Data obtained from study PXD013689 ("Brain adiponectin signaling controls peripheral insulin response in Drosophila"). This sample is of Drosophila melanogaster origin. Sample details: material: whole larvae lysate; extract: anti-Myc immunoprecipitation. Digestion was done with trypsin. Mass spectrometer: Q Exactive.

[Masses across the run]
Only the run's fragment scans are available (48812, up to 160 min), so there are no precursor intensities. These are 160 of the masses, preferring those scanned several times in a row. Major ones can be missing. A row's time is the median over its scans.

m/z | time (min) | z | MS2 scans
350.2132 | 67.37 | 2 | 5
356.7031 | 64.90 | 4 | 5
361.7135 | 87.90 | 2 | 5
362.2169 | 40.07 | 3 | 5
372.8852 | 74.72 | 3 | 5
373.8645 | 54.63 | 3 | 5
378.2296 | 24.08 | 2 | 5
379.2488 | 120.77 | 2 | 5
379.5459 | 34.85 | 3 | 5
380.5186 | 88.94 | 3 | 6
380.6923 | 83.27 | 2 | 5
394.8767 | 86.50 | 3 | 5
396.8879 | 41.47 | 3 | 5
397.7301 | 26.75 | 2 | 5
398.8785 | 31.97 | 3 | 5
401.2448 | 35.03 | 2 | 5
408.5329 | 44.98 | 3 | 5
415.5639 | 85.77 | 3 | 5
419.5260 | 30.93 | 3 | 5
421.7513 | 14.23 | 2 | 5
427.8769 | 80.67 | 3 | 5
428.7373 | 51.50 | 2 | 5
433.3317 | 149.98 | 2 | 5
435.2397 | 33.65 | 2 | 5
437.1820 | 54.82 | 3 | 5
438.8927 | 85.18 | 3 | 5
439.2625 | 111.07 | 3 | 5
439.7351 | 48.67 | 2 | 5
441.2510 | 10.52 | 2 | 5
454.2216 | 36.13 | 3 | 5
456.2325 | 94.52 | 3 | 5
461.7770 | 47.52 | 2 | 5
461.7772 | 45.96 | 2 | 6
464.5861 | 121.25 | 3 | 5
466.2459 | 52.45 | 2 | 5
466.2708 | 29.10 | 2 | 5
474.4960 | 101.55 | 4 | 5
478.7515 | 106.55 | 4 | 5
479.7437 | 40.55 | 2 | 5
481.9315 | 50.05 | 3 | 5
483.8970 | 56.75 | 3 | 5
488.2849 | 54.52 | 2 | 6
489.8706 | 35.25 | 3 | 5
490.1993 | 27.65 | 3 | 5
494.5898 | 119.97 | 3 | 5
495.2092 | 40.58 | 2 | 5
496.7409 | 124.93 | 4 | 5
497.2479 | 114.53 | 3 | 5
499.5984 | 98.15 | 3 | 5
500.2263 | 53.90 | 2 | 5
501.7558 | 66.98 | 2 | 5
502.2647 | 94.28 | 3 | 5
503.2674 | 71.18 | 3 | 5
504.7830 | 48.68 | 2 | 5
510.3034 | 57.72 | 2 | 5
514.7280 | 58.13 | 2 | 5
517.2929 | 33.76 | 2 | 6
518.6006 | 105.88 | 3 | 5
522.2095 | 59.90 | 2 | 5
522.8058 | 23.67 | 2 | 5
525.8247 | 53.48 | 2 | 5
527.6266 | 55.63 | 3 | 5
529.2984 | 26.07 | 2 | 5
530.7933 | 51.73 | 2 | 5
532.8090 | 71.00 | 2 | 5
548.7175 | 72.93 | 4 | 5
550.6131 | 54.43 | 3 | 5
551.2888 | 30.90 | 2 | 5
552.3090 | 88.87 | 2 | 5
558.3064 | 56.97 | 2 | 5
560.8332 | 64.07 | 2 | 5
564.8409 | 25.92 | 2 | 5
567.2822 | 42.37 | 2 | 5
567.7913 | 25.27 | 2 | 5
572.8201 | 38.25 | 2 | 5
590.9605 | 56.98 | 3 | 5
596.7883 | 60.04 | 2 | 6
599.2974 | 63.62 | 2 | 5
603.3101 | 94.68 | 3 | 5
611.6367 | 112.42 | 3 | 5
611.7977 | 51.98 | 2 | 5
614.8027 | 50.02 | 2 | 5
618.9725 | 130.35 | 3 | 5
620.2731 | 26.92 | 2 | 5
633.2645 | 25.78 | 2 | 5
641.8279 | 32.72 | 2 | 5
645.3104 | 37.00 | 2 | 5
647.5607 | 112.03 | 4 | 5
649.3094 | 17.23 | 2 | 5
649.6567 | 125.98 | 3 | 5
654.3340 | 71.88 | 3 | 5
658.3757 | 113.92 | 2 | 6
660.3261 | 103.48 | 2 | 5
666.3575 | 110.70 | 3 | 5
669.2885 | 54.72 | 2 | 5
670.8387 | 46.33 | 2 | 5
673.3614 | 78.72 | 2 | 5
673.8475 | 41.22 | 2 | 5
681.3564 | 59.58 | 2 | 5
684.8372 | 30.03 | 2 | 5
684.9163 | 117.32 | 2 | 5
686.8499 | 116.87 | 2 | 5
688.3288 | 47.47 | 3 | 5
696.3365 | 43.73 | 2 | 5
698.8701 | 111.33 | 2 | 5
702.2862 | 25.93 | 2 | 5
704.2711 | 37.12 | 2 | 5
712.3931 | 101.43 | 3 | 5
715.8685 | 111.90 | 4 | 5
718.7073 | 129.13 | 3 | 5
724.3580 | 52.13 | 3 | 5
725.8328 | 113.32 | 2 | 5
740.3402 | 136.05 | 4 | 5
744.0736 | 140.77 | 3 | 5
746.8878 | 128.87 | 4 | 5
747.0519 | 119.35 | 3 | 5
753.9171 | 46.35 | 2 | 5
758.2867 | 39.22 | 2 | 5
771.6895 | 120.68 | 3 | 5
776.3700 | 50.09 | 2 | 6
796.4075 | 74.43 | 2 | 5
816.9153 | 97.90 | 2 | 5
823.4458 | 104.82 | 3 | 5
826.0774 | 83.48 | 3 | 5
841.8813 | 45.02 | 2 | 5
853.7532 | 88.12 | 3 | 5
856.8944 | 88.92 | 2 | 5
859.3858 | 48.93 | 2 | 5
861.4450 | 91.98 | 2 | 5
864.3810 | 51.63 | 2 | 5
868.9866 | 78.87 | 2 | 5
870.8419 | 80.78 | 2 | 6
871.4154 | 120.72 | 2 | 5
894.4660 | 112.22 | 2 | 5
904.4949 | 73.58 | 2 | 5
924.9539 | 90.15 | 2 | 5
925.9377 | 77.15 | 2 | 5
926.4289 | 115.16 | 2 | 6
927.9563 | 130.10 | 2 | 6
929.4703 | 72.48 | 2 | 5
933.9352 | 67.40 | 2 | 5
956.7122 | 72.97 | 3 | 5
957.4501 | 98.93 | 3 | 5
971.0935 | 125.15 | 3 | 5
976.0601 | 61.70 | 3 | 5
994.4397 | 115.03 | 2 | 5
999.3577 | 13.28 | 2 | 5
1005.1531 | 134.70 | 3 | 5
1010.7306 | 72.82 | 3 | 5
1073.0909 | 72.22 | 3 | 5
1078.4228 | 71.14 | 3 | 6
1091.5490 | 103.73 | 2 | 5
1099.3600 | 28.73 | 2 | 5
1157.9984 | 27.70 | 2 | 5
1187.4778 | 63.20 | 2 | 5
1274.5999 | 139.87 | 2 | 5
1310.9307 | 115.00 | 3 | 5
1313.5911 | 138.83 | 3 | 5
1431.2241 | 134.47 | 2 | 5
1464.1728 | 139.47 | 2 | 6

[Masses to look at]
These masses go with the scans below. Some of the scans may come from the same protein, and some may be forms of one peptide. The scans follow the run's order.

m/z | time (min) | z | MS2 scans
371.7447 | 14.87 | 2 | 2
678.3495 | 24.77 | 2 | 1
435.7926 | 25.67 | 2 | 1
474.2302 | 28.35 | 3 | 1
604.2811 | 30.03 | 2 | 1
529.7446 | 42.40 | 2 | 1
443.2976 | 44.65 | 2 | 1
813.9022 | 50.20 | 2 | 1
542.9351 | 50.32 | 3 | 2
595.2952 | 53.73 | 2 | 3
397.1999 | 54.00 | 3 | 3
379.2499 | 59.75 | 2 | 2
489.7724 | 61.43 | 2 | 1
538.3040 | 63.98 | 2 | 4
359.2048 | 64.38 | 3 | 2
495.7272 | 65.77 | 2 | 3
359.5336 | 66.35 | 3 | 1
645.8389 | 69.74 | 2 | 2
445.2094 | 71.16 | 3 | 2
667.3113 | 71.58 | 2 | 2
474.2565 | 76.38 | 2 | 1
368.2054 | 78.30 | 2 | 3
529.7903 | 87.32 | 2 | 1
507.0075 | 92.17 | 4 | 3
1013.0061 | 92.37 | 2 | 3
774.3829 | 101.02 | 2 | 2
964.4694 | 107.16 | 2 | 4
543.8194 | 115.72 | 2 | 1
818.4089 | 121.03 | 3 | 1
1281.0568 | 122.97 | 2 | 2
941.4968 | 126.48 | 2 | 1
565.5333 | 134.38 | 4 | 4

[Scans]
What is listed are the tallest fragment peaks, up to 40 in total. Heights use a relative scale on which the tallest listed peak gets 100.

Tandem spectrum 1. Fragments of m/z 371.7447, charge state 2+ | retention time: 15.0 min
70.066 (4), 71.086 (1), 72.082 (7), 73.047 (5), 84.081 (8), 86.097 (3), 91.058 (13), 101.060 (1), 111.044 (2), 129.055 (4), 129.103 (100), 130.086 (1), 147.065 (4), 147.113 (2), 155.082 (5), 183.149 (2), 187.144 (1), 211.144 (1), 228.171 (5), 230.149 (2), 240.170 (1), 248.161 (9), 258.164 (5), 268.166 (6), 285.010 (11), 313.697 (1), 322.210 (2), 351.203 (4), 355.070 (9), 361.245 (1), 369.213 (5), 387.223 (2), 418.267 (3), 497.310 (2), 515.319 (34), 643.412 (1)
Peak annotations:
147.113,y1
248.161,y2
361.245,y3
418.267,y4
515.319,y5
258.164,y5^2
643.412,y6
322.210,y6^2
228.171,b2
129.103,y1-18
130.086,y1-17
230.149,y2-18
497.310,y5-18
313.697,y6-17^2
211.144,b2-17
268.166,int. PGI
369.213,int. PGIT
70.066,immonium P
72.082,immonium V
84.081,immonium K-17
86.097,immonium L/I
Shortlist:
* VKPGITK, probability 99%
Protein: Small ribosomal subunit protein uS17 (RpS11, Q0E9B6)

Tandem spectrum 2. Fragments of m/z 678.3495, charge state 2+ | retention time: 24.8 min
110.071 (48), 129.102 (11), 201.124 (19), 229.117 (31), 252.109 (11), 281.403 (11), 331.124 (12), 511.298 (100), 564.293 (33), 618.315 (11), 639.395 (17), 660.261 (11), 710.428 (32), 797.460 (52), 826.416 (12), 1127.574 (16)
Peak annotations:
511.298,y5
639.395,y6
710.428,y7
797.460,y8
1127.574,y11
564.293,y11^2
229.117,b2
201.124,a2
331.124,int. SDQ
Shortlist:
* VESDQSAKPAAPR, probability 90%
Protein: Uncharacterized protein (CG12608, C5I7E2)

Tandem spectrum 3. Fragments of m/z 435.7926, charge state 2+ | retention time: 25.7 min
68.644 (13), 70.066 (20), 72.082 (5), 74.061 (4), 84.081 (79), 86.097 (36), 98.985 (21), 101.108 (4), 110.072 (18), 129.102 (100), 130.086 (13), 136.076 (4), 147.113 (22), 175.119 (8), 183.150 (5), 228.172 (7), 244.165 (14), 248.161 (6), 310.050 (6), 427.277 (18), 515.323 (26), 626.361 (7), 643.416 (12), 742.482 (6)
Compared with scan 1, this peptide measures about 128.10 Da heavier. The peaks in common include that scan's y1, y2, y5 and y6.
Peak annotations:
147.113,y1
248.161,y2
515.323,y5
643.416,y6
742.482,y7
228.172,b2
129.102,y1-18
130.086,y1-17
101.108,a1
427.277,p-17^2
70.066,immonium P
72.082,immonium V
74.061,immonium T
84.081,immonium K-17
86.097,immonium L/I
Shortlist:
* KVKPGITK, probability 99%
Protein: Small ribosomal subunit protein uS17 (RpS11, Q0E9B6)

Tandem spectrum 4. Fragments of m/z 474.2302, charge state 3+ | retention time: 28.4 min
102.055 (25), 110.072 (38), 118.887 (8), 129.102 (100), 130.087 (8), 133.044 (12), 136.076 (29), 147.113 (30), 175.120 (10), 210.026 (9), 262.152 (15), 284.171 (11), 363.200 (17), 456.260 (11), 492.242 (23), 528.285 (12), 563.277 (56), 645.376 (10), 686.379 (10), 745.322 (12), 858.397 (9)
Peak annotations:
175.120,y1
262.152,y2
363.200,y3
492.242,y4
563.277,y5
528.285,b6
858.397,b9
102.055,immonium E
Shortlist:
* GRGLSGNSEAETSR, probability 90%
Protein: Adaptor protein complex 2, mu subunit, isoform A (AP-2mu, O62530)

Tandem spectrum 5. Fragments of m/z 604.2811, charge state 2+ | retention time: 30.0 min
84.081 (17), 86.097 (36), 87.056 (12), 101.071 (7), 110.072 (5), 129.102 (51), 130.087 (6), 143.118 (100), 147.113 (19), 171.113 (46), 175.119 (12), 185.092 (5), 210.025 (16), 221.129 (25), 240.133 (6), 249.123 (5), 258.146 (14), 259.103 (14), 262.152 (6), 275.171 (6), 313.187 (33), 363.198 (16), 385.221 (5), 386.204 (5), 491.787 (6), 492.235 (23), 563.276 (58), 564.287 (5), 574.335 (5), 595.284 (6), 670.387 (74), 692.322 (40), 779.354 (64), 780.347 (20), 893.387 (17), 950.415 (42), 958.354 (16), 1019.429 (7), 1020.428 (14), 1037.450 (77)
Against scan 4, the neutral mass is about 213.12 Da lighter. Recurring here: scan 4's y1, y2, y3, y4 and y5.
Peak annotations:
175.119,y1
262.152,y2
363.198,y3
492.235,y4
563.276,y5
692.322,y6
779.354,y7
893.387,y8
950.415,y9
1037.450,y10
171.113,b2
258.146,b3
1019.429,y10-18
1020.428,y10-17
240.133,b3-18
143.118,a2
595.284,p-18^2
259.103,int. SGN
86.097,immonium L/I
87.056,immonium N
Shortlist:
* GLSGNSEAETSR, probability 99%
Protein: Adaptor protein complex 2, mu subunit, isoform A (AP-2mu, O62530)

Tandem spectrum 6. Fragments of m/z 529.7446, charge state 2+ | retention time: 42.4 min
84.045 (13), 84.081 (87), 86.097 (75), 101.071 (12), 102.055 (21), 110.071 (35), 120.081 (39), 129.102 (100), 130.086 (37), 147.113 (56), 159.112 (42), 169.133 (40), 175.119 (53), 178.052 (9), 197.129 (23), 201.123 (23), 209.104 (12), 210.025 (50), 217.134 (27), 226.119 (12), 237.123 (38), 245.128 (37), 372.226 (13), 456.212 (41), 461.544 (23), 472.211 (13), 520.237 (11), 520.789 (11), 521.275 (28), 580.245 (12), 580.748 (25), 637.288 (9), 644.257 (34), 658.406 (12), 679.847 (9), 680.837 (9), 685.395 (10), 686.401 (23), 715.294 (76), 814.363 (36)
Peak annotations:
175.119,y1
472.211,y3
644.257,y5
715.294,y6
814.363,y7
456.212,y8^2
245.128,b2
217.134,a2
110.071,immonium H
120.081,immonium F
Shortlist:
* FPVAGDC(+57.02)HR, probability 99%
Protein: LD20793p (PeriA, O17452)

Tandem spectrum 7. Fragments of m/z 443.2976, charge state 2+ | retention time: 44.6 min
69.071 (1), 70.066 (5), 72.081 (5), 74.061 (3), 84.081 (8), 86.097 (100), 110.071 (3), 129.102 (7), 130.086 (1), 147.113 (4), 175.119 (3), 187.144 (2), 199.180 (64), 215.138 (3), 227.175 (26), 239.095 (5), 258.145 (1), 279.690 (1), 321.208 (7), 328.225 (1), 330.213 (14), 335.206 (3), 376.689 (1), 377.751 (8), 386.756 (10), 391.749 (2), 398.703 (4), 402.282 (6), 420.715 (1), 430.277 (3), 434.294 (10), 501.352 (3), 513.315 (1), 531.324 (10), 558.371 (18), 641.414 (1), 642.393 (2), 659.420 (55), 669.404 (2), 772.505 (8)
Peak annotations:
147.113,y1
402.282,y3
501.352,y4
558.371,y5
279.690,y5^2
659.420,y6
330.213,y6^2
772.505,y7
386.756,y7^2
227.175,b2
328.225,b3
129.102,y1-18
130.086,y1-17
641.414,y6-18
642.393,y6-17
321.208,y6-18^2
377.751,y7-18^2
199.180,a2
434.294,p-18^2
187.144,int. LT-28
215.138,int. LT
258.145,int. TGV
72.081,immonium V
74.061,immonium T
84.081,immonium K-17
86.097,immonium L/I
Shortlist:
* ILTGVVRK, probability 99%
Protein: Small ribosomal subunit protein uS17 (RpS11, Q0E9B6)

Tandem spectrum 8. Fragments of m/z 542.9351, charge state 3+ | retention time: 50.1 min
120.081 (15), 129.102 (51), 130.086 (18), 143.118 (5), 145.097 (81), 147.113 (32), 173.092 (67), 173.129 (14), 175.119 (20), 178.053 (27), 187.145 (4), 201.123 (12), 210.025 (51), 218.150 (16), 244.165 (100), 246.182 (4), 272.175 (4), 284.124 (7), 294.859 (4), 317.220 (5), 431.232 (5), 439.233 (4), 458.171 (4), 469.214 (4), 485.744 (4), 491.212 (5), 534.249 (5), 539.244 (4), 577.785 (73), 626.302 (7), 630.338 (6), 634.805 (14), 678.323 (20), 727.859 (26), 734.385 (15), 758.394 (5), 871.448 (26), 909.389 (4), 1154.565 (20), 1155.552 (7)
Peak annotations:
147.113,y1
218.150,y2
317.220,y3
734.385,y7
871.448,y8
1154.565,y11
577.785,y11^2
634.805,y12^2
678.323,y13^2
727.859,y14^2
173.092,b2
129.102,y1-18
130.086,y1-17
201.123,y2-17
626.302,y12-17^2
145.097,a2
244.165,a3
284.124,int. PGE
Shortlist:
* TAVSNPGEHSAMQVAK, probability 99%
Protein: Small ribosomal subunit protein mS29 (mRpS29, Q9W253)

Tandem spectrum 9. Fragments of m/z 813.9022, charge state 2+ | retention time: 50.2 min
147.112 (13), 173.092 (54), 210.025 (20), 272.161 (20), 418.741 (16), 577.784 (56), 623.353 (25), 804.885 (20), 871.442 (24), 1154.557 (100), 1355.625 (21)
Same neutral mass as scan 8, at another charge and at about the same time. Recurring here: that scan's b2, y1, y8, y11 and y11^2.
Peak annotations:
147.112,y1
871.442,y8
1154.557,y11
577.784,y11^2
1355.625,y13
173.092,b2
272.161,b3
804.885,p-18^2
Shortlist:
* TAVSNPGEHSAMQVAK, probability 90%
Protein: Small ribosomal subunit protein mS29 (mRpS29, Q9W253)

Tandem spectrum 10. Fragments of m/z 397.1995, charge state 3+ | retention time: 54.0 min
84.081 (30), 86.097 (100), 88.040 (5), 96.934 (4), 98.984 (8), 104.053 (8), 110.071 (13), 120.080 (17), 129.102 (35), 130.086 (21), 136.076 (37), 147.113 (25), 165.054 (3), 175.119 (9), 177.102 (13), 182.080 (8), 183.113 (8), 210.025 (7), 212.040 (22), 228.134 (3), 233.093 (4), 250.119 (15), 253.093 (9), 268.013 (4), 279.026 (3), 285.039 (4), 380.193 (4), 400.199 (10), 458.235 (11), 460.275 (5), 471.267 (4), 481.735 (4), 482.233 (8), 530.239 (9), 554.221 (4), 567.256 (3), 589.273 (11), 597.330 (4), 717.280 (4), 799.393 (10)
Peak annotations:
147.113,y1
460.275,y4
597.330,y5
799.393,y7
400.199,y7^2
481.735,y8^2
228.134,b2
129.102,y1-18
130.086,y1-17
530.239,y9-17^2
253.093,int. DH
84.081,immonium K-17
86.097,immonium L/I
88.040,immonium D
110.071,immonium H
136.076,immonium Y
Shortlist:
* LNYSDHDVVK, probability 99%
Protein: Adaptor protein complex 2, mu subunit, isoform A (AP-2mu, O62530)

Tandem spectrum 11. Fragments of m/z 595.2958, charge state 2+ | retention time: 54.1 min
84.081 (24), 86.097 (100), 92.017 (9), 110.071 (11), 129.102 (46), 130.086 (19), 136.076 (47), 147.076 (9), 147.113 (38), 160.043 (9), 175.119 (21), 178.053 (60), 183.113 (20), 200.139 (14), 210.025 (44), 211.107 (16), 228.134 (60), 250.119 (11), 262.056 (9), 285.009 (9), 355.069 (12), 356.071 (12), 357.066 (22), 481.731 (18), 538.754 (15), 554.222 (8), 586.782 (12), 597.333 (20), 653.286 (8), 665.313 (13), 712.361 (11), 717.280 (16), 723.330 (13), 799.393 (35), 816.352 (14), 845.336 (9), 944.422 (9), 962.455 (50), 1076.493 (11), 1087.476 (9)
Same neutral mass as scan 10, at another charge and at about the same time. The peaks in common include scan 10's b2, y1, y5, y7 and y8^2.
Peak annotations:
147.113,y1
597.333,y5
712.361,y6
799.393,y7
962.455,y8
481.731,y8^2
1076.493,y9
538.754,y9^2
228.134,b2
845.336,b7
129.102,y1-18
130.086,y1-17
211.107,b2-17
200.139,a2
586.782,p-17^2
84.081,immonium K-17
86.097,immonium L/I
110.071,immonium H
136.076,immonium Y
Shortlist:
* LNYSDHDVVK, probability 99%
Protein: Adaptor protein complex 2, mu subunit, isoform A (AP-2mu, O62530)

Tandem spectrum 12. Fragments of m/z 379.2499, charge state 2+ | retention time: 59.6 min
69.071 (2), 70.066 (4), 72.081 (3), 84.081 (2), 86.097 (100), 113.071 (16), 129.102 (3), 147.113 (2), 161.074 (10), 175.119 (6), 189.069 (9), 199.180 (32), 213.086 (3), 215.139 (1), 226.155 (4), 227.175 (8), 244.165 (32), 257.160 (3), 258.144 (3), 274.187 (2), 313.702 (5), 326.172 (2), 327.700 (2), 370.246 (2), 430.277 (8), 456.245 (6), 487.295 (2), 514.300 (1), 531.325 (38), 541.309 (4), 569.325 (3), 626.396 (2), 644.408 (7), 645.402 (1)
Compared with scan 7, the neutral mass is about 128.10 Da lighter. Recurring here: scan 7's b2. Moved by the same mass: that scan's y3 to 274.187 (y2 here), y5 to 430.277 (y4 here), y6 to 531.325 (y5 here), y7 to 644.408 (y6 here).
Peak annotations:
175.119,y1
274.187,y2
430.277,y4
531.325,y5
644.408,y6
227.175,b2
257.160,y2-17
514.300,y5-17
626.396,y6-18
313.702,y6-18^2
199.180,a2
370.246,p-18^2
215.139,int. LT
258.144,int. TGV
72.081,immonium V
86.097,immonium L/I
Shortlist:
* ILTGVVR, probability 99%
Protein: Small ribosomal subunit protein uS17 (RpS11, Q0E9B6)

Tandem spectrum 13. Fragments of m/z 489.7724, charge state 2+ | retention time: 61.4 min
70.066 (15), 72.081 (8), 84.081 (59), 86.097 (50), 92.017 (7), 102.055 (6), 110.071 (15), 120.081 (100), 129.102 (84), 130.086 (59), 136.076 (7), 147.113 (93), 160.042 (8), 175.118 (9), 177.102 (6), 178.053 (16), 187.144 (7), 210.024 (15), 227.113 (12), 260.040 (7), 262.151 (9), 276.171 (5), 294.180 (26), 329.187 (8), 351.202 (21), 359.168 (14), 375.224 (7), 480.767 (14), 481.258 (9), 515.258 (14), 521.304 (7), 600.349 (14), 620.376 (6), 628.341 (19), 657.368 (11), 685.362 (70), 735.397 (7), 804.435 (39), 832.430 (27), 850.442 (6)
Peak annotations:
147.113,y1
294.180,y2
351.202,y3
521.304,y5
620.376,y6
735.397,y7
359.168,b3
515.258,b5
628.341,b6
685.362,b7
832.430,b8
129.102,y1-18
130.086,y1-17
276.171,y2-18
227.113,b2-17
600.349,a6
657.368,a7
804.435,a8
480.767,p-18^2
481.258,p-17^2
72.081,immonium V
84.081,immonium K-17
86.097,immonium L/I
120.081,immonium F
Shortlist:
* SRDVGLGFK, probability 99%
Protein: Small ribosomal subunit protein uS17 (RpS11, Q0E9B6)

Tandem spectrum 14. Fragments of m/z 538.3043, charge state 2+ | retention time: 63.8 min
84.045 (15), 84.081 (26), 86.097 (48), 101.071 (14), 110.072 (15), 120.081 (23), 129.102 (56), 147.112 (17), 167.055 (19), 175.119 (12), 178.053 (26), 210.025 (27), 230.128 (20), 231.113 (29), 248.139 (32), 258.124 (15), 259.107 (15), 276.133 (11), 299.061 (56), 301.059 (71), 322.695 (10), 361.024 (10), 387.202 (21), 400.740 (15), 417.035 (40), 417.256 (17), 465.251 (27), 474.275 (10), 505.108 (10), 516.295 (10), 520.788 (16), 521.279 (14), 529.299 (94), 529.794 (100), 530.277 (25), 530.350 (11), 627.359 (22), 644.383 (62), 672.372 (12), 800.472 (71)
Peak annotations:
147.112,y1
417.256,y3
644.383,y5
322.695,y5^2
800.472,y7
400.740,y7^2
474.275,y8^2
276.133,b2
465.251,b8^2
129.102,y1-18
627.359,y5-17
258.124,b2-18
259.107,b2-17
101.071,a1
248.139,a2
529.299,p-18^2
529.794,p-17^2
84.045,immonium Q-17
84.081,immonium K-17
86.097,immonium L/I
120.081,immonium F
Shortlist:
* QFGVNLNRK, probability 99%
Protein: Small ribosomal subunit protein uS17 (RpS11, Q0E9B6)

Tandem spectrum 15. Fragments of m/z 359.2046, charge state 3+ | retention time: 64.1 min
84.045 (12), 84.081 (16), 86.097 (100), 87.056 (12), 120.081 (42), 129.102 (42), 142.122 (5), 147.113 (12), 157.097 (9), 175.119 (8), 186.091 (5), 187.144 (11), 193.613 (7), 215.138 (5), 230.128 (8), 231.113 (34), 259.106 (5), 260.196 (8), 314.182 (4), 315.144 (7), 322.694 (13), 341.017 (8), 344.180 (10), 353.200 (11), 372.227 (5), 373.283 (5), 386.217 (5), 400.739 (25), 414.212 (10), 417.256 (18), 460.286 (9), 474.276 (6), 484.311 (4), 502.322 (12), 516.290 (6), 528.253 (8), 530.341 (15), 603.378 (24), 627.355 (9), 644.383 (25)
The same neutral mass as scan 14, at another charge and at about the same time. Recurring here: that scan's y1, y3, y5, y5^2, y7^2 and y8^2.
Peak annotations:
147.113,y1
417.256,y3
530.341,y4
644.383,y5
322.694,y5^2
372.227,y6^2
400.739,y7^2
474.276,y8^2
129.102,y1-18
627.355,y5-17
314.182,y5-17^2
259.106,b2-17
315.144,b3-18
414.212,b4-18
528.253,b5-18
353.200,p-18^3
157.097,int. GV
84.045,immonium Q-17
84.081,immonium K-17
86.097,immonium L/I
87.056,immonium N
120.081,immonium F
Shortlist:
* QFGVNLNRK, probability 99%
Protein: Small ribosomal subunit protein uS17 (RpS11, Q0E9B6)

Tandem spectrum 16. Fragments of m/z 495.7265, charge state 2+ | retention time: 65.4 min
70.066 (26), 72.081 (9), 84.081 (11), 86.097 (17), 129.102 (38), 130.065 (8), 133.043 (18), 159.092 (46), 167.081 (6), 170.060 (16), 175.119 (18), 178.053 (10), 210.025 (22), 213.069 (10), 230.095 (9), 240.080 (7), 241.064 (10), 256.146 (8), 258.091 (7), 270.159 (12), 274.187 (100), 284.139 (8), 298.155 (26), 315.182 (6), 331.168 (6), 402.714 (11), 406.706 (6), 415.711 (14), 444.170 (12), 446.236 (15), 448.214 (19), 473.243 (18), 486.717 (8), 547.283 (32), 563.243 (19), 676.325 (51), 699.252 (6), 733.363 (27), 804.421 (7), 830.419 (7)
Peak annotations:
175.119,y1
274.187,y2
446.236,y4
547.283,y5
733.363,y6
830.419,y7
415.711,y7^2
258.091,b2
444.170,b3
406.706,y7-18^2
240.080,b2-18
699.252,b6-18
133.043,a1
230.095,a2
486.717,p-18^2
256.146,int. PW-28
284.139,int. PW
70.066,immonium P
72.081,immonium V
159.092,immonium W
Shortlist:
* C(+57.02)PWTGDVR, probability 99%
Protein: Small ribosomal subunit protein uS17 (RpS11, Q0E9B6)
Likely interfering peptide: WKIDGSER, 2+, precursor 495.75. Ions: b2 315.182, y4 448.214, y5 563.243, y6 676.325, y7 804.421

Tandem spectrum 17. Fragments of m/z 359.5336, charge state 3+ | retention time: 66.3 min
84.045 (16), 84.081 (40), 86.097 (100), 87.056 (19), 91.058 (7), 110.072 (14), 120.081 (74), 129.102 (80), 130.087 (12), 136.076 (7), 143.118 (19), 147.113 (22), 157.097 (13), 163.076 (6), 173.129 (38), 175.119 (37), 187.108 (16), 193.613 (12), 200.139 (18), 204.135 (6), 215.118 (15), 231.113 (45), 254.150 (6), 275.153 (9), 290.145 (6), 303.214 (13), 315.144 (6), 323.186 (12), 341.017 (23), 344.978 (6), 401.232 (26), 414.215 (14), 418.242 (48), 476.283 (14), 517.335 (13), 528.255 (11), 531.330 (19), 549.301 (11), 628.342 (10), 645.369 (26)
Relative to scan 14, this peptide measures about 0.98 Da heavier. Recurring here: that scan's y1. Moved by the same mass, divided by the ion's charge: scan 14's y3 to 418.242, y5 to 645.369, y5^2 to 323.186, y7^2 to 401.232.
Peak annotations:
147.113,y1
303.214,y2
418.242,y3
531.330,y4
645.369,y5
323.186,y5^2
401.232,y7^2
129.102,y1-18
130.087,y1-17
628.342,y5-17
315.144,b3-18
414.215,b4-18
528.255,b5-18
157.097,int. GV
84.045,immonium Q-17
84.081,immonium K-17
86.097,immonium L/I
87.056,immonium N
120.081,immonium F
Shortlist:
* QFGVNLN(+0.98)RK, probability 99%
Protein: Small ribosomal subunit protein uS17 (RpS11, Q0E9B6)

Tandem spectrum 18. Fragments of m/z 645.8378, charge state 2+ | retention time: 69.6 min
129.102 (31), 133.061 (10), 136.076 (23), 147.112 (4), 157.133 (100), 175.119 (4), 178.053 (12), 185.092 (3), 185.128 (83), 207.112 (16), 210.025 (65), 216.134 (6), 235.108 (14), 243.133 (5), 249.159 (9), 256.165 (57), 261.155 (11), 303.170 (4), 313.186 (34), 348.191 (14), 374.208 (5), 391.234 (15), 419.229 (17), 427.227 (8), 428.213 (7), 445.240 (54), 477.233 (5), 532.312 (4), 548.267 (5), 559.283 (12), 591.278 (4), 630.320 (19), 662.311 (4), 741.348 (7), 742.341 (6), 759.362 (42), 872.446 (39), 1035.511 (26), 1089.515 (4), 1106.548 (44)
Peak annotations:
133.061,y1
261.155,y2
348.191,y3
445.240,y4
559.283,y5
630.320,y6
759.362,y7
872.446,y8
1035.511,y9
1106.548,y10
185.128,b2
256.165,b3
419.229,b4
532.312,b5
427.227,y4-18
428.213,y4-17
741.348,y7-18
742.341,y7-17
1089.515,y10-17
157.133,a2
391.234,a4
185.092,int. PS
207.112,int. AY-28
216.134,int. SK
235.108,int. AY
243.133,int. IE
313.186,int. PSK
477.233,int. AYIE
136.076,immonium Y
Shortlist:
* AIAYIEANPSKN, probability 99%
Protein: Larval cuticle protein 3 (Lcp3, P07188)

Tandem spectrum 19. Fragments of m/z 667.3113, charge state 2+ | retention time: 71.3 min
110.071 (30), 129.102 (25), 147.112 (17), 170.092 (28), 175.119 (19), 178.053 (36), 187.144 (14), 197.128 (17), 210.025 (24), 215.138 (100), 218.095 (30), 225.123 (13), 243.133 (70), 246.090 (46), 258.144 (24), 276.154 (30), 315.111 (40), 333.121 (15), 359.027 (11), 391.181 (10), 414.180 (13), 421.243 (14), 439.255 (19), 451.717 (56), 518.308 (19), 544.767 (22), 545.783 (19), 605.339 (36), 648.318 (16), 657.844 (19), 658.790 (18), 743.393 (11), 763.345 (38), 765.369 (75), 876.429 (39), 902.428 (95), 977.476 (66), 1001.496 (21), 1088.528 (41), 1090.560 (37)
Peak annotations:
175.119,y1
518.308,y4
605.339,y5
765.369,y6
902.428,y7
451.717,y7^2
1001.496,y8
1088.528,y9
544.767,y9^2
246.090,b2
333.121,b3
315.111,b3-18
414.180,b4-18
218.095,a2
658.790,p-17^2
197.128,int. PV
110.071,immonium H
Shortlist:
* NMSVHC(+57.02)SPVFR, probability 99%
Protein: Small ribosomal subunit protein uS17 (RpS11, Q0E9B6)
Likely interfering peptide: ELLTLDEKDEK, 2+, precursor 666.85. Ions: y1 147.112, b2 243.133, y2 276.154, y3 391.181, y5 648.318, y6 763.345, y7 876.429, y8 977.476, y9 1090.560

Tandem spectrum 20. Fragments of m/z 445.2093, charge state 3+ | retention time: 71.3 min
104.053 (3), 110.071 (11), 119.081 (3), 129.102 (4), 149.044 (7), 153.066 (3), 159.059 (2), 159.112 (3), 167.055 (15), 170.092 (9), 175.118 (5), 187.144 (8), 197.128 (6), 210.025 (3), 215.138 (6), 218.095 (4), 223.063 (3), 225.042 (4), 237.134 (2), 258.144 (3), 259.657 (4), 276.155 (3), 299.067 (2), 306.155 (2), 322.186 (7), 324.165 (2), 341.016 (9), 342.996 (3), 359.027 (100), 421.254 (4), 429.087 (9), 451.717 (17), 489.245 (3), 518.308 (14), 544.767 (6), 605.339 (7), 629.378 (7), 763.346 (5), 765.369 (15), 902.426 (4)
Same neutral mass as scan 19, at another charge and at about the same time. The peaks in common include scan 19's y1, y4, y5, y6, y7, y7^2 and y9^2.
Peak annotations:
175.118,y1
322.186,y2
421.254,y3
518.308,y4
259.657,y4^2
605.339,y5
765.369,y6
902.426,y7
451.717,y7^2
544.767,y9^2
218.095,a2
306.155,int. SVH-18
324.165,int. SVH
104.053,immonium M
110.071,immonium H
Shortlist:
* NMSVHC(+57.02)SPVFR, probability 99%
Protein: Small ribosomal subunit protein uS17 (RpS11, Q0E9B6)

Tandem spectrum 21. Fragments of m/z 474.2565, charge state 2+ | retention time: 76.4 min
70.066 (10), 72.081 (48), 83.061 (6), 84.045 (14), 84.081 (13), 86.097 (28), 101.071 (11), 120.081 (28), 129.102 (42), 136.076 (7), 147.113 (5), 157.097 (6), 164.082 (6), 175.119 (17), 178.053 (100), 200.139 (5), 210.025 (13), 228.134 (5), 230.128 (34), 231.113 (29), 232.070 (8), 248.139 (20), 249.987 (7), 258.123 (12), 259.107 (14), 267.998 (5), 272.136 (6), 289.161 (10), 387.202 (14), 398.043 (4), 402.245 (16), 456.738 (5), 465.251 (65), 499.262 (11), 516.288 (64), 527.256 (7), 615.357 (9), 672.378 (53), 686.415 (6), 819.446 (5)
Compared with scan 15, this peptide measures about 128.09 Da lighter. Shifted by that mass: scan 15's y3 to 289.161 (y2 here), y4 to 402.245 (y3 here), y5 to 516.288 (y4 here).
Peak annotations:
175.119,y1
289.161,y2
402.245,y3
516.288,y4
615.357,y5
672.378,y6
819.446,y7
272.136,y2-17
499.262,y4-17
258.123,b2-18
259.107,b2-17
101.071,a1
248.139,a2
465.251,p-18^2
129.102,int. GV-28
157.097,int. GV
200.139,int. NL-28
228.134,int. NL
72.081,immonium V
84.045,immonium Q-17
86.097,immonium L/I
120.081,immonium F
Shortlist:
* QFGVNLNR, probability 99%
Protein: Small ribosomal subunit protein uS17 (RpS11, Q0E9B6)

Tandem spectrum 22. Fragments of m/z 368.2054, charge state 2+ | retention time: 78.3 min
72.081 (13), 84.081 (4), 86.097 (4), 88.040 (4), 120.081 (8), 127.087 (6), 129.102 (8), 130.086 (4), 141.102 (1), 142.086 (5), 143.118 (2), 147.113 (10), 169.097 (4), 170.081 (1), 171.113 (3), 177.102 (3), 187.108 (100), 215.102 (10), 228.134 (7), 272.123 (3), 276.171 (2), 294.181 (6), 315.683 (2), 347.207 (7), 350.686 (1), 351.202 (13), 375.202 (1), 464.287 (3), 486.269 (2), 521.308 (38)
Compared with scan 13, the neutral mass is about 243.13 Da lighter. Recurring here: scan 13's y1, y2, y3 and y5. Moved by the same mass: that scan's b5 to 272.123 (b3 here).
Peak annotations:
147.113,y1
294.181,y2
351.202,y3
464.287,y4
521.308,y5
215.102,b2
272.123,b3
129.102,y1-18
130.086,y1-17
276.171,y2-18
88.040,a1
187.108,a2
143.118,int. GL-28
171.113,int. GL
228.134,int. GLG
375.202,int. GLGF
72.081,immonium V
84.081,immonium K-17
86.097,immonium L/I
120.081,immonium F
Shortlist:
* DVGLGFK, probability 99%
Protein: Small ribosomal subunit protein uS17 (RpS11, Q0E9B6)

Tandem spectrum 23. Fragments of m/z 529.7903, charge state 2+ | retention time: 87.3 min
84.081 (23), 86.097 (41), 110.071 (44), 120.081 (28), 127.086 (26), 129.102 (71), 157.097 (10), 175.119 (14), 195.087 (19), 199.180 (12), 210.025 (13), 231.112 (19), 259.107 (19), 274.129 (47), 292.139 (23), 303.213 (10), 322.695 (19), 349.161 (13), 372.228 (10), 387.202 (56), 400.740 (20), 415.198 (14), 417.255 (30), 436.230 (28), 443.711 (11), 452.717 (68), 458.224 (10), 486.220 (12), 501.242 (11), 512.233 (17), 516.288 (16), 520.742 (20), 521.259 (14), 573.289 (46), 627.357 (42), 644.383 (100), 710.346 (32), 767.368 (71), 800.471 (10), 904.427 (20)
Against scan 15, the neutral mass is about 17.03 Da lighter. The peaks in common include that scan's y3, y5, y5^2, y6^2 and y7^2.
Peak annotations:
303.213,y2
417.255,y3
644.383,y5
322.695,y5^2
372.228,y6^2
800.471,y7
400.740,y7^2
259.107,b2
415.198,b4
129.102,y1-18
627.357,y5-17
231.112,a2
387.202,a4
84.081,immonium K-17
86.097,immonium L/I
120.081,immonium F
Shortlist:
* (-17.03)-QFGVNLNRK, probability 99%
Protein: Small ribosomal subunit protein uS17 (RpS11, Q0E9B6)
Likely interfering peptide: GPHGHHGFGR, 2+, precursor 529.75. Ions: y1 175.119, b3 292.139, b4 349.161, y4 436.230, b5 486.220, y5 573.289, y6 710.346, y7 767.368, y8 904.427

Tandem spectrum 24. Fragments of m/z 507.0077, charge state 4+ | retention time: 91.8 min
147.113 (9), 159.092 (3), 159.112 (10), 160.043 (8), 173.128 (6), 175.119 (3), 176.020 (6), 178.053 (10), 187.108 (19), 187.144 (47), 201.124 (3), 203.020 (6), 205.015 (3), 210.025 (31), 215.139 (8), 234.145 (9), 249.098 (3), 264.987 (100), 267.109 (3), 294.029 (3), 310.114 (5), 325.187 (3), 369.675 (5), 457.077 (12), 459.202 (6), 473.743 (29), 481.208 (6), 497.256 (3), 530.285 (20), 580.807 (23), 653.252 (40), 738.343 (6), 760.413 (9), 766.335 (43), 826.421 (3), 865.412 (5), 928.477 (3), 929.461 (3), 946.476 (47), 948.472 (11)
Peak annotations:
147.113,y1
234.145,y2
760.413,y6
946.476,y8
473.743,y8^2
530.285,y9^2
580.807,y10^2
481.208,b4
653.252,b6
766.335,b7
865.412,b8
187.108,a2
738.343,a7
173.128,int. VT-28
187.144,int. TI-28
201.124,int. VT
215.139,int. TI
249.098,int. EH-18
267.109,int. EH
310.114,int. HGD
Shortlist:
* DVEHGDIVTIGEC(+57.02)RPLSK, probability 99%
Protein: Small ribosomal subunit protein uS17 (RpS11, Q0E9B6)

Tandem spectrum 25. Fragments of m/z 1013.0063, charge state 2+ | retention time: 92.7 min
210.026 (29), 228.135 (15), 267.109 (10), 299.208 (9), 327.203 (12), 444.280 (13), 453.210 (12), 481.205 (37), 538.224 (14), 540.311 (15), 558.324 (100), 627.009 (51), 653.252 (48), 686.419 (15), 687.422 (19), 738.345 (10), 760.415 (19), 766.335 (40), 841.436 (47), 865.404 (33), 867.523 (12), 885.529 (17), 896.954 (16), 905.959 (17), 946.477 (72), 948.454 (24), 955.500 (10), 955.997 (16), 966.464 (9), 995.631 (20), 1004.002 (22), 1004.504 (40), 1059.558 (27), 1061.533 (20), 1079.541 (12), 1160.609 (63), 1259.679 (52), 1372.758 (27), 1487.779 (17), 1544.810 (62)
Same neutral mass as scan 24, in a different charge state. Recurring here: scan 24's b4, b6, b7, b8, y6 and y8.
Peak annotations:
444.280,y4
760.415,y6
946.477,y8
1059.558,y9
1160.609,y10
1259.679,y11
1372.758,y12
1487.779,y13
1544.810,y14
841.436,y15^2
905.959,y16^2
955.500,y17^2
481.205,b4
538.224,b5
653.252,b6
766.335,b7
865.404,b8
966.464,b9
1079.541,b10
896.954,y16-18^2
948.454,b9-18
1061.533,b10-18
453.210,a4
738.345,a7
1004.002,p-18^2
1004.504,p-17^2
267.109,int. EH
955.997,y17^2 isotope
Shortlist:
* DVEHGDIVTIGEC(+57.02)RPLSK, probability 99%
Protein: Small ribosomal subunit protein uS17 (RpS11, Q0E9B6)

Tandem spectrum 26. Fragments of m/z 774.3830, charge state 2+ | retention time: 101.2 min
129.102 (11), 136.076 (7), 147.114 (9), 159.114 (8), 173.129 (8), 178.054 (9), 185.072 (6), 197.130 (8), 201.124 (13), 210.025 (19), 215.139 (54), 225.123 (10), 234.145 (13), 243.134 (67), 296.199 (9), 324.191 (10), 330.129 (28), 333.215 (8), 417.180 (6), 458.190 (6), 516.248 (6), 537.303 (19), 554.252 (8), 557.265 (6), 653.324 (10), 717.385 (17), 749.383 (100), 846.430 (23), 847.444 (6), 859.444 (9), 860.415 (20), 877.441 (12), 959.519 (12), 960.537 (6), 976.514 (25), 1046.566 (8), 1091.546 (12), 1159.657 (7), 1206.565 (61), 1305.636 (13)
Peak annotations:
147.114,y1
234.145,y2
333.215,y3
537.303,y5
749.383,y7
877.441,y8
976.514,y9
1091.546,y10
1206.565,y11
1305.636,y12
653.324,y12^2
243.134,b2
129.102,y1-18
859.444,y8-18
860.415,y8-17
225.123,b2-18
324.191,b3-18
554.252,b5-18
215.139,a2
330.129,int. VN(+0.98)D
417.180,int. PDGF
458.190,int. N(+0.98)DVQ
516.248,int. PDGFV
Shortlist:
* ELVN(+0.98)DVQPDGFVSK, probability 99%
Protein: Larval cuticle protein 3 (Lcp3, P07188)

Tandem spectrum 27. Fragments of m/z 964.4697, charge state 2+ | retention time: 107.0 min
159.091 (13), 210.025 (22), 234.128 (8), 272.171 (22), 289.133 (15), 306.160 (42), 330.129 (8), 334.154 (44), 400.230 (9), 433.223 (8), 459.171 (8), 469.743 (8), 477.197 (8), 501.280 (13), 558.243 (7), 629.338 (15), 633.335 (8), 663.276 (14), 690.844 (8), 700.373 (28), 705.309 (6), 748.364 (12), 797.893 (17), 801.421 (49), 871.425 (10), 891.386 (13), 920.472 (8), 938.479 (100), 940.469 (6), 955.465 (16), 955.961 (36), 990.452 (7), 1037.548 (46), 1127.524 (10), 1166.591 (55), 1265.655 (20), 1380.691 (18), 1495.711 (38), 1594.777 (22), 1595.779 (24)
Peak annotations: none made
Shortlist: not identified

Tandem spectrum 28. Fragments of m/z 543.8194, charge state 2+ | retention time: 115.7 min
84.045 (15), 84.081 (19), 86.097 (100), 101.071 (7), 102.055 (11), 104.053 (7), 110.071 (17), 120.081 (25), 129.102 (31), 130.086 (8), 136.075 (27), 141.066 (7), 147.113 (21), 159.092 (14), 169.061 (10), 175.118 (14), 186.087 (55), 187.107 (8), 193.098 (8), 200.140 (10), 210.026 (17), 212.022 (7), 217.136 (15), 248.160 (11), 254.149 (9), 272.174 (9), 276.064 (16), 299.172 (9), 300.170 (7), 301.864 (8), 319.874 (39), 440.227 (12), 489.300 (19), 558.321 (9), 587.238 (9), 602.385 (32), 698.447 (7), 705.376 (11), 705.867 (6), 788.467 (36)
Peak annotations:
147.113,y1
248.160,y2
489.300,y5
602.385,y6
788.467,y7
186.087,b2
299.172,b3
129.102,y1-18
130.086,y1-17
169.061,b2-17
272.174,int. IW-28
300.170,int. IW
84.081,immonium K-17
86.097,immonium L/I
159.092,immonium W
Shortlist:
* ANIWLAAVTK, probability 99%
Protein: Adaptor protein complex 2, mu subunit, isoform A (AP-2mu, O62530)

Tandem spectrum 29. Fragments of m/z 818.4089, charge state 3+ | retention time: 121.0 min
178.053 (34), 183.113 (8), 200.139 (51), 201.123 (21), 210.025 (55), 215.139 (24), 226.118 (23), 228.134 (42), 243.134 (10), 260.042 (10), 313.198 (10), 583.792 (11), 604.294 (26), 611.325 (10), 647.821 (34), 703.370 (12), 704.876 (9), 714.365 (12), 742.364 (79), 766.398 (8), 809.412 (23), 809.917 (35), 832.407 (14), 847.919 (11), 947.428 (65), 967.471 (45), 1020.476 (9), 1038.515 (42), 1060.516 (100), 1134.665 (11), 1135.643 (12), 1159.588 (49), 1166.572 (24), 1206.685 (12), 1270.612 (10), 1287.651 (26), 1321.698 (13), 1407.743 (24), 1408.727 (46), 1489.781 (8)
Peak annotations:
604.294,y5
703.370,y6
832.407,y7
947.428,y8
1060.516,y9
1159.588,y10
1287.651,y11
313.198,b3
611.325,b6
742.364,b7
967.471,b9
1038.515,b10
1166.572,b11
583.792,b11^2
647.821,b12^2
200.139,y2-18
201.123,y2-17
1270.612,y11-17
847.919,y15-17^2
1489.781,b14-17
226.118,int. PQ
228.134,int. QV
Shortlist:
* VGRPSNMPQAQQVIDEVQEEAK, probability 99%
Protein: Poly(U)-binding-splicing factor hfp (hfp, Q8T6B9)

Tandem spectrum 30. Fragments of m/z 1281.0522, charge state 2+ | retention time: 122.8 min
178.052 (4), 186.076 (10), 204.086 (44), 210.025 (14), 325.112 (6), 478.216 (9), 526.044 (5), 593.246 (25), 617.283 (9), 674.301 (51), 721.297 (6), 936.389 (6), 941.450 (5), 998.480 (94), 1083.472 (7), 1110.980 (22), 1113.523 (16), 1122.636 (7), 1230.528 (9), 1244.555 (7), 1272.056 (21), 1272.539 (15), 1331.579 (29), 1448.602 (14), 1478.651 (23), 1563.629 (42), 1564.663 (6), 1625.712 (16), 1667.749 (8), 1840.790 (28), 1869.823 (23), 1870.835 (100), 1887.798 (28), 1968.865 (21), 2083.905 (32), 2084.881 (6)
Peak annotations: none made
Shortlist: unknown

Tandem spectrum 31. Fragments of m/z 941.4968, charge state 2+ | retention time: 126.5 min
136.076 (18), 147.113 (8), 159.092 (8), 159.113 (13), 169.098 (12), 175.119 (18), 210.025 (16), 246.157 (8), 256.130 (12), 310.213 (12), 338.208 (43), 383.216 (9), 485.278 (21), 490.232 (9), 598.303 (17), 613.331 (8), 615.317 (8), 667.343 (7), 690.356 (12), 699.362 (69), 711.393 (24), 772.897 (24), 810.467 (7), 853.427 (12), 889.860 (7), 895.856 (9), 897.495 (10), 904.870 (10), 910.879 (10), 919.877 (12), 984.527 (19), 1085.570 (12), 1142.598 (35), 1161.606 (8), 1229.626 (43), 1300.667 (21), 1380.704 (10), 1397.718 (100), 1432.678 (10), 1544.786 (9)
Peak annotations:
175.119,y1
246.157,y2
383.216,y3
598.303,y5
711.393,y6
810.467,y7
897.495,y8
984.527,y9
1085.570,y10
1142.598,y11
1229.626,y12
615.317,y12^2
1300.667,y13
1397.718,y14
699.362,y14^2
1544.786,y15
772.897,y15^2
338.208,b3
485.278,b4
690.356,y14-18^2
310.213,a3
169.098,int. PA
256.130,int. PAS
Shortlist:
* (-17.03)-QIIFPASGTSSVLSQHAR, probability 99%
Protein: AP-3 complex subunit beta (rb-RA, A0A0C5K8A6)

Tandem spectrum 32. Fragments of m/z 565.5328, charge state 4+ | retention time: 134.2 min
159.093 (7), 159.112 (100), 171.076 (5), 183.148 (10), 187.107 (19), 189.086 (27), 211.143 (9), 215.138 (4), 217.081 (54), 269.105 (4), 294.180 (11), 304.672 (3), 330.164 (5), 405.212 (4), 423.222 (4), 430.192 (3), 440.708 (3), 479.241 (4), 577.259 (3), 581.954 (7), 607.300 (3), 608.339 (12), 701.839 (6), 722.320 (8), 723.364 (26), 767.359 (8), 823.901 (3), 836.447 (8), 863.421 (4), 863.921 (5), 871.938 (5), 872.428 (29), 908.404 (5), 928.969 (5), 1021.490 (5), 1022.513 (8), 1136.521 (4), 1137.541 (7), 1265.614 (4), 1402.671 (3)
Peak annotations: none made
Shortlist: not identified

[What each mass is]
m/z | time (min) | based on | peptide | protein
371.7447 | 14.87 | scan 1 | VKPGITK | RpS11
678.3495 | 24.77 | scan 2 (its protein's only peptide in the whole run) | VESDQSAKPAAPR | Uncharacterized protein (C5I7E2) (rests on one peptide)
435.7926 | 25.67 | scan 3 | KVKPGITK | RpS11
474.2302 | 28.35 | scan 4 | GRGLSGNSEAETSR | AP-2mu
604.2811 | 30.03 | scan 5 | GLSGNSEAETSR | AP-2mu
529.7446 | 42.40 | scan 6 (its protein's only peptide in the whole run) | FPVAGDC(+57.02)HR | PeriA (rests on one peptide)
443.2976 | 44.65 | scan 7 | ILTGVVRK | RpS11
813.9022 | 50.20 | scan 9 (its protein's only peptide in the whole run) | TAVSNPGEHSAMQVAK | mRpS29 (rests on one peptide)
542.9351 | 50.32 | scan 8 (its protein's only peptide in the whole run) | TAVSNPGEHSAMQVAK | mRpS29 (rests on one peptide)
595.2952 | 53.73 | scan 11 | LNYSDHDVVK | AP-2mu
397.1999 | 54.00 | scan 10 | LNYSDHDVVK | AP-2mu
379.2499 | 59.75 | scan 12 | ILTGVVR | RpS11
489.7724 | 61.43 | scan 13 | SRDVGLGFK | RpS11
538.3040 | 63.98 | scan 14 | QFGVNLNRK | RpS11
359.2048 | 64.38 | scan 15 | QFGVNLNRK | RpS11
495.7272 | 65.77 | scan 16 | C(+57.02)PWTGDVR | RpS11
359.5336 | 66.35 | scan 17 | QFGVNLN(+0.98)RK | RpS11
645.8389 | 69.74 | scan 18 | AIAYIEANPSKN | Lcp3
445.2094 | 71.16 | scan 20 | NMSVHC(+57.02)SPVFR | RpS11
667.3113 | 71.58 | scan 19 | NMSVHC(+57.02)SPVFR | RpS11
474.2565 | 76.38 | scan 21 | QFGVNLNR | RpS11
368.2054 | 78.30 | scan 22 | DVGLGFK | RpS11
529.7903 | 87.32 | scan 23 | (-17.03)-QFGVNLNRK | RpS11
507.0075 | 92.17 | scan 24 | DVEHGDIVTIGEC(+57.02)RPLSK | RpS11
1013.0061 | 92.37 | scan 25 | DVEHGDIVTIGEC(+57.02)RPLSK | RpS11
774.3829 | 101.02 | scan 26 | ELVN(+0.98)DVQPDGFVSK | Lcp3
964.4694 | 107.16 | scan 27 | no label | -
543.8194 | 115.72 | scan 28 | ANIWLAAVTK | AP-2mu
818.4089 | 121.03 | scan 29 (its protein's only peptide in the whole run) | VGRPSNMPQAQQVIDEVQEEAK | hfp (rests on one peptide)
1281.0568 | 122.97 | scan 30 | no label | -
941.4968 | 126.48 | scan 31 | (-17.03)-QIIFPASGTSSVLSQHAR | rb-RA
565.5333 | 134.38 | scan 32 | no label | -

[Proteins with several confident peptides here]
- Scans 1, 3, 7, 12, 13, 14, 15, 16, 17, 19, 20, 21, 22, 23, 24 and 25: 11 peptides of Small ribosomal subunit protein uS17 (RpS11, Q0E9B6). These scans cover residues 12-27, 34-42, 57-64, 69-76 and 105-133 of its 155 residues.
- Scans 4, 5, 10, 11 and 28: 4 peptides of Adaptor protein complex 2, mu subunit, isoform A (AP-2mu, O62530). These scans cover residues 61-70, 224-237 and 413-422 of its 437 residues.
- Scans 18 and 26: 2 peptides of Larval cuticle protein 3 (Lcp3, P07188). These scans cover residues 24-37 and 101-112 of its 112 residues.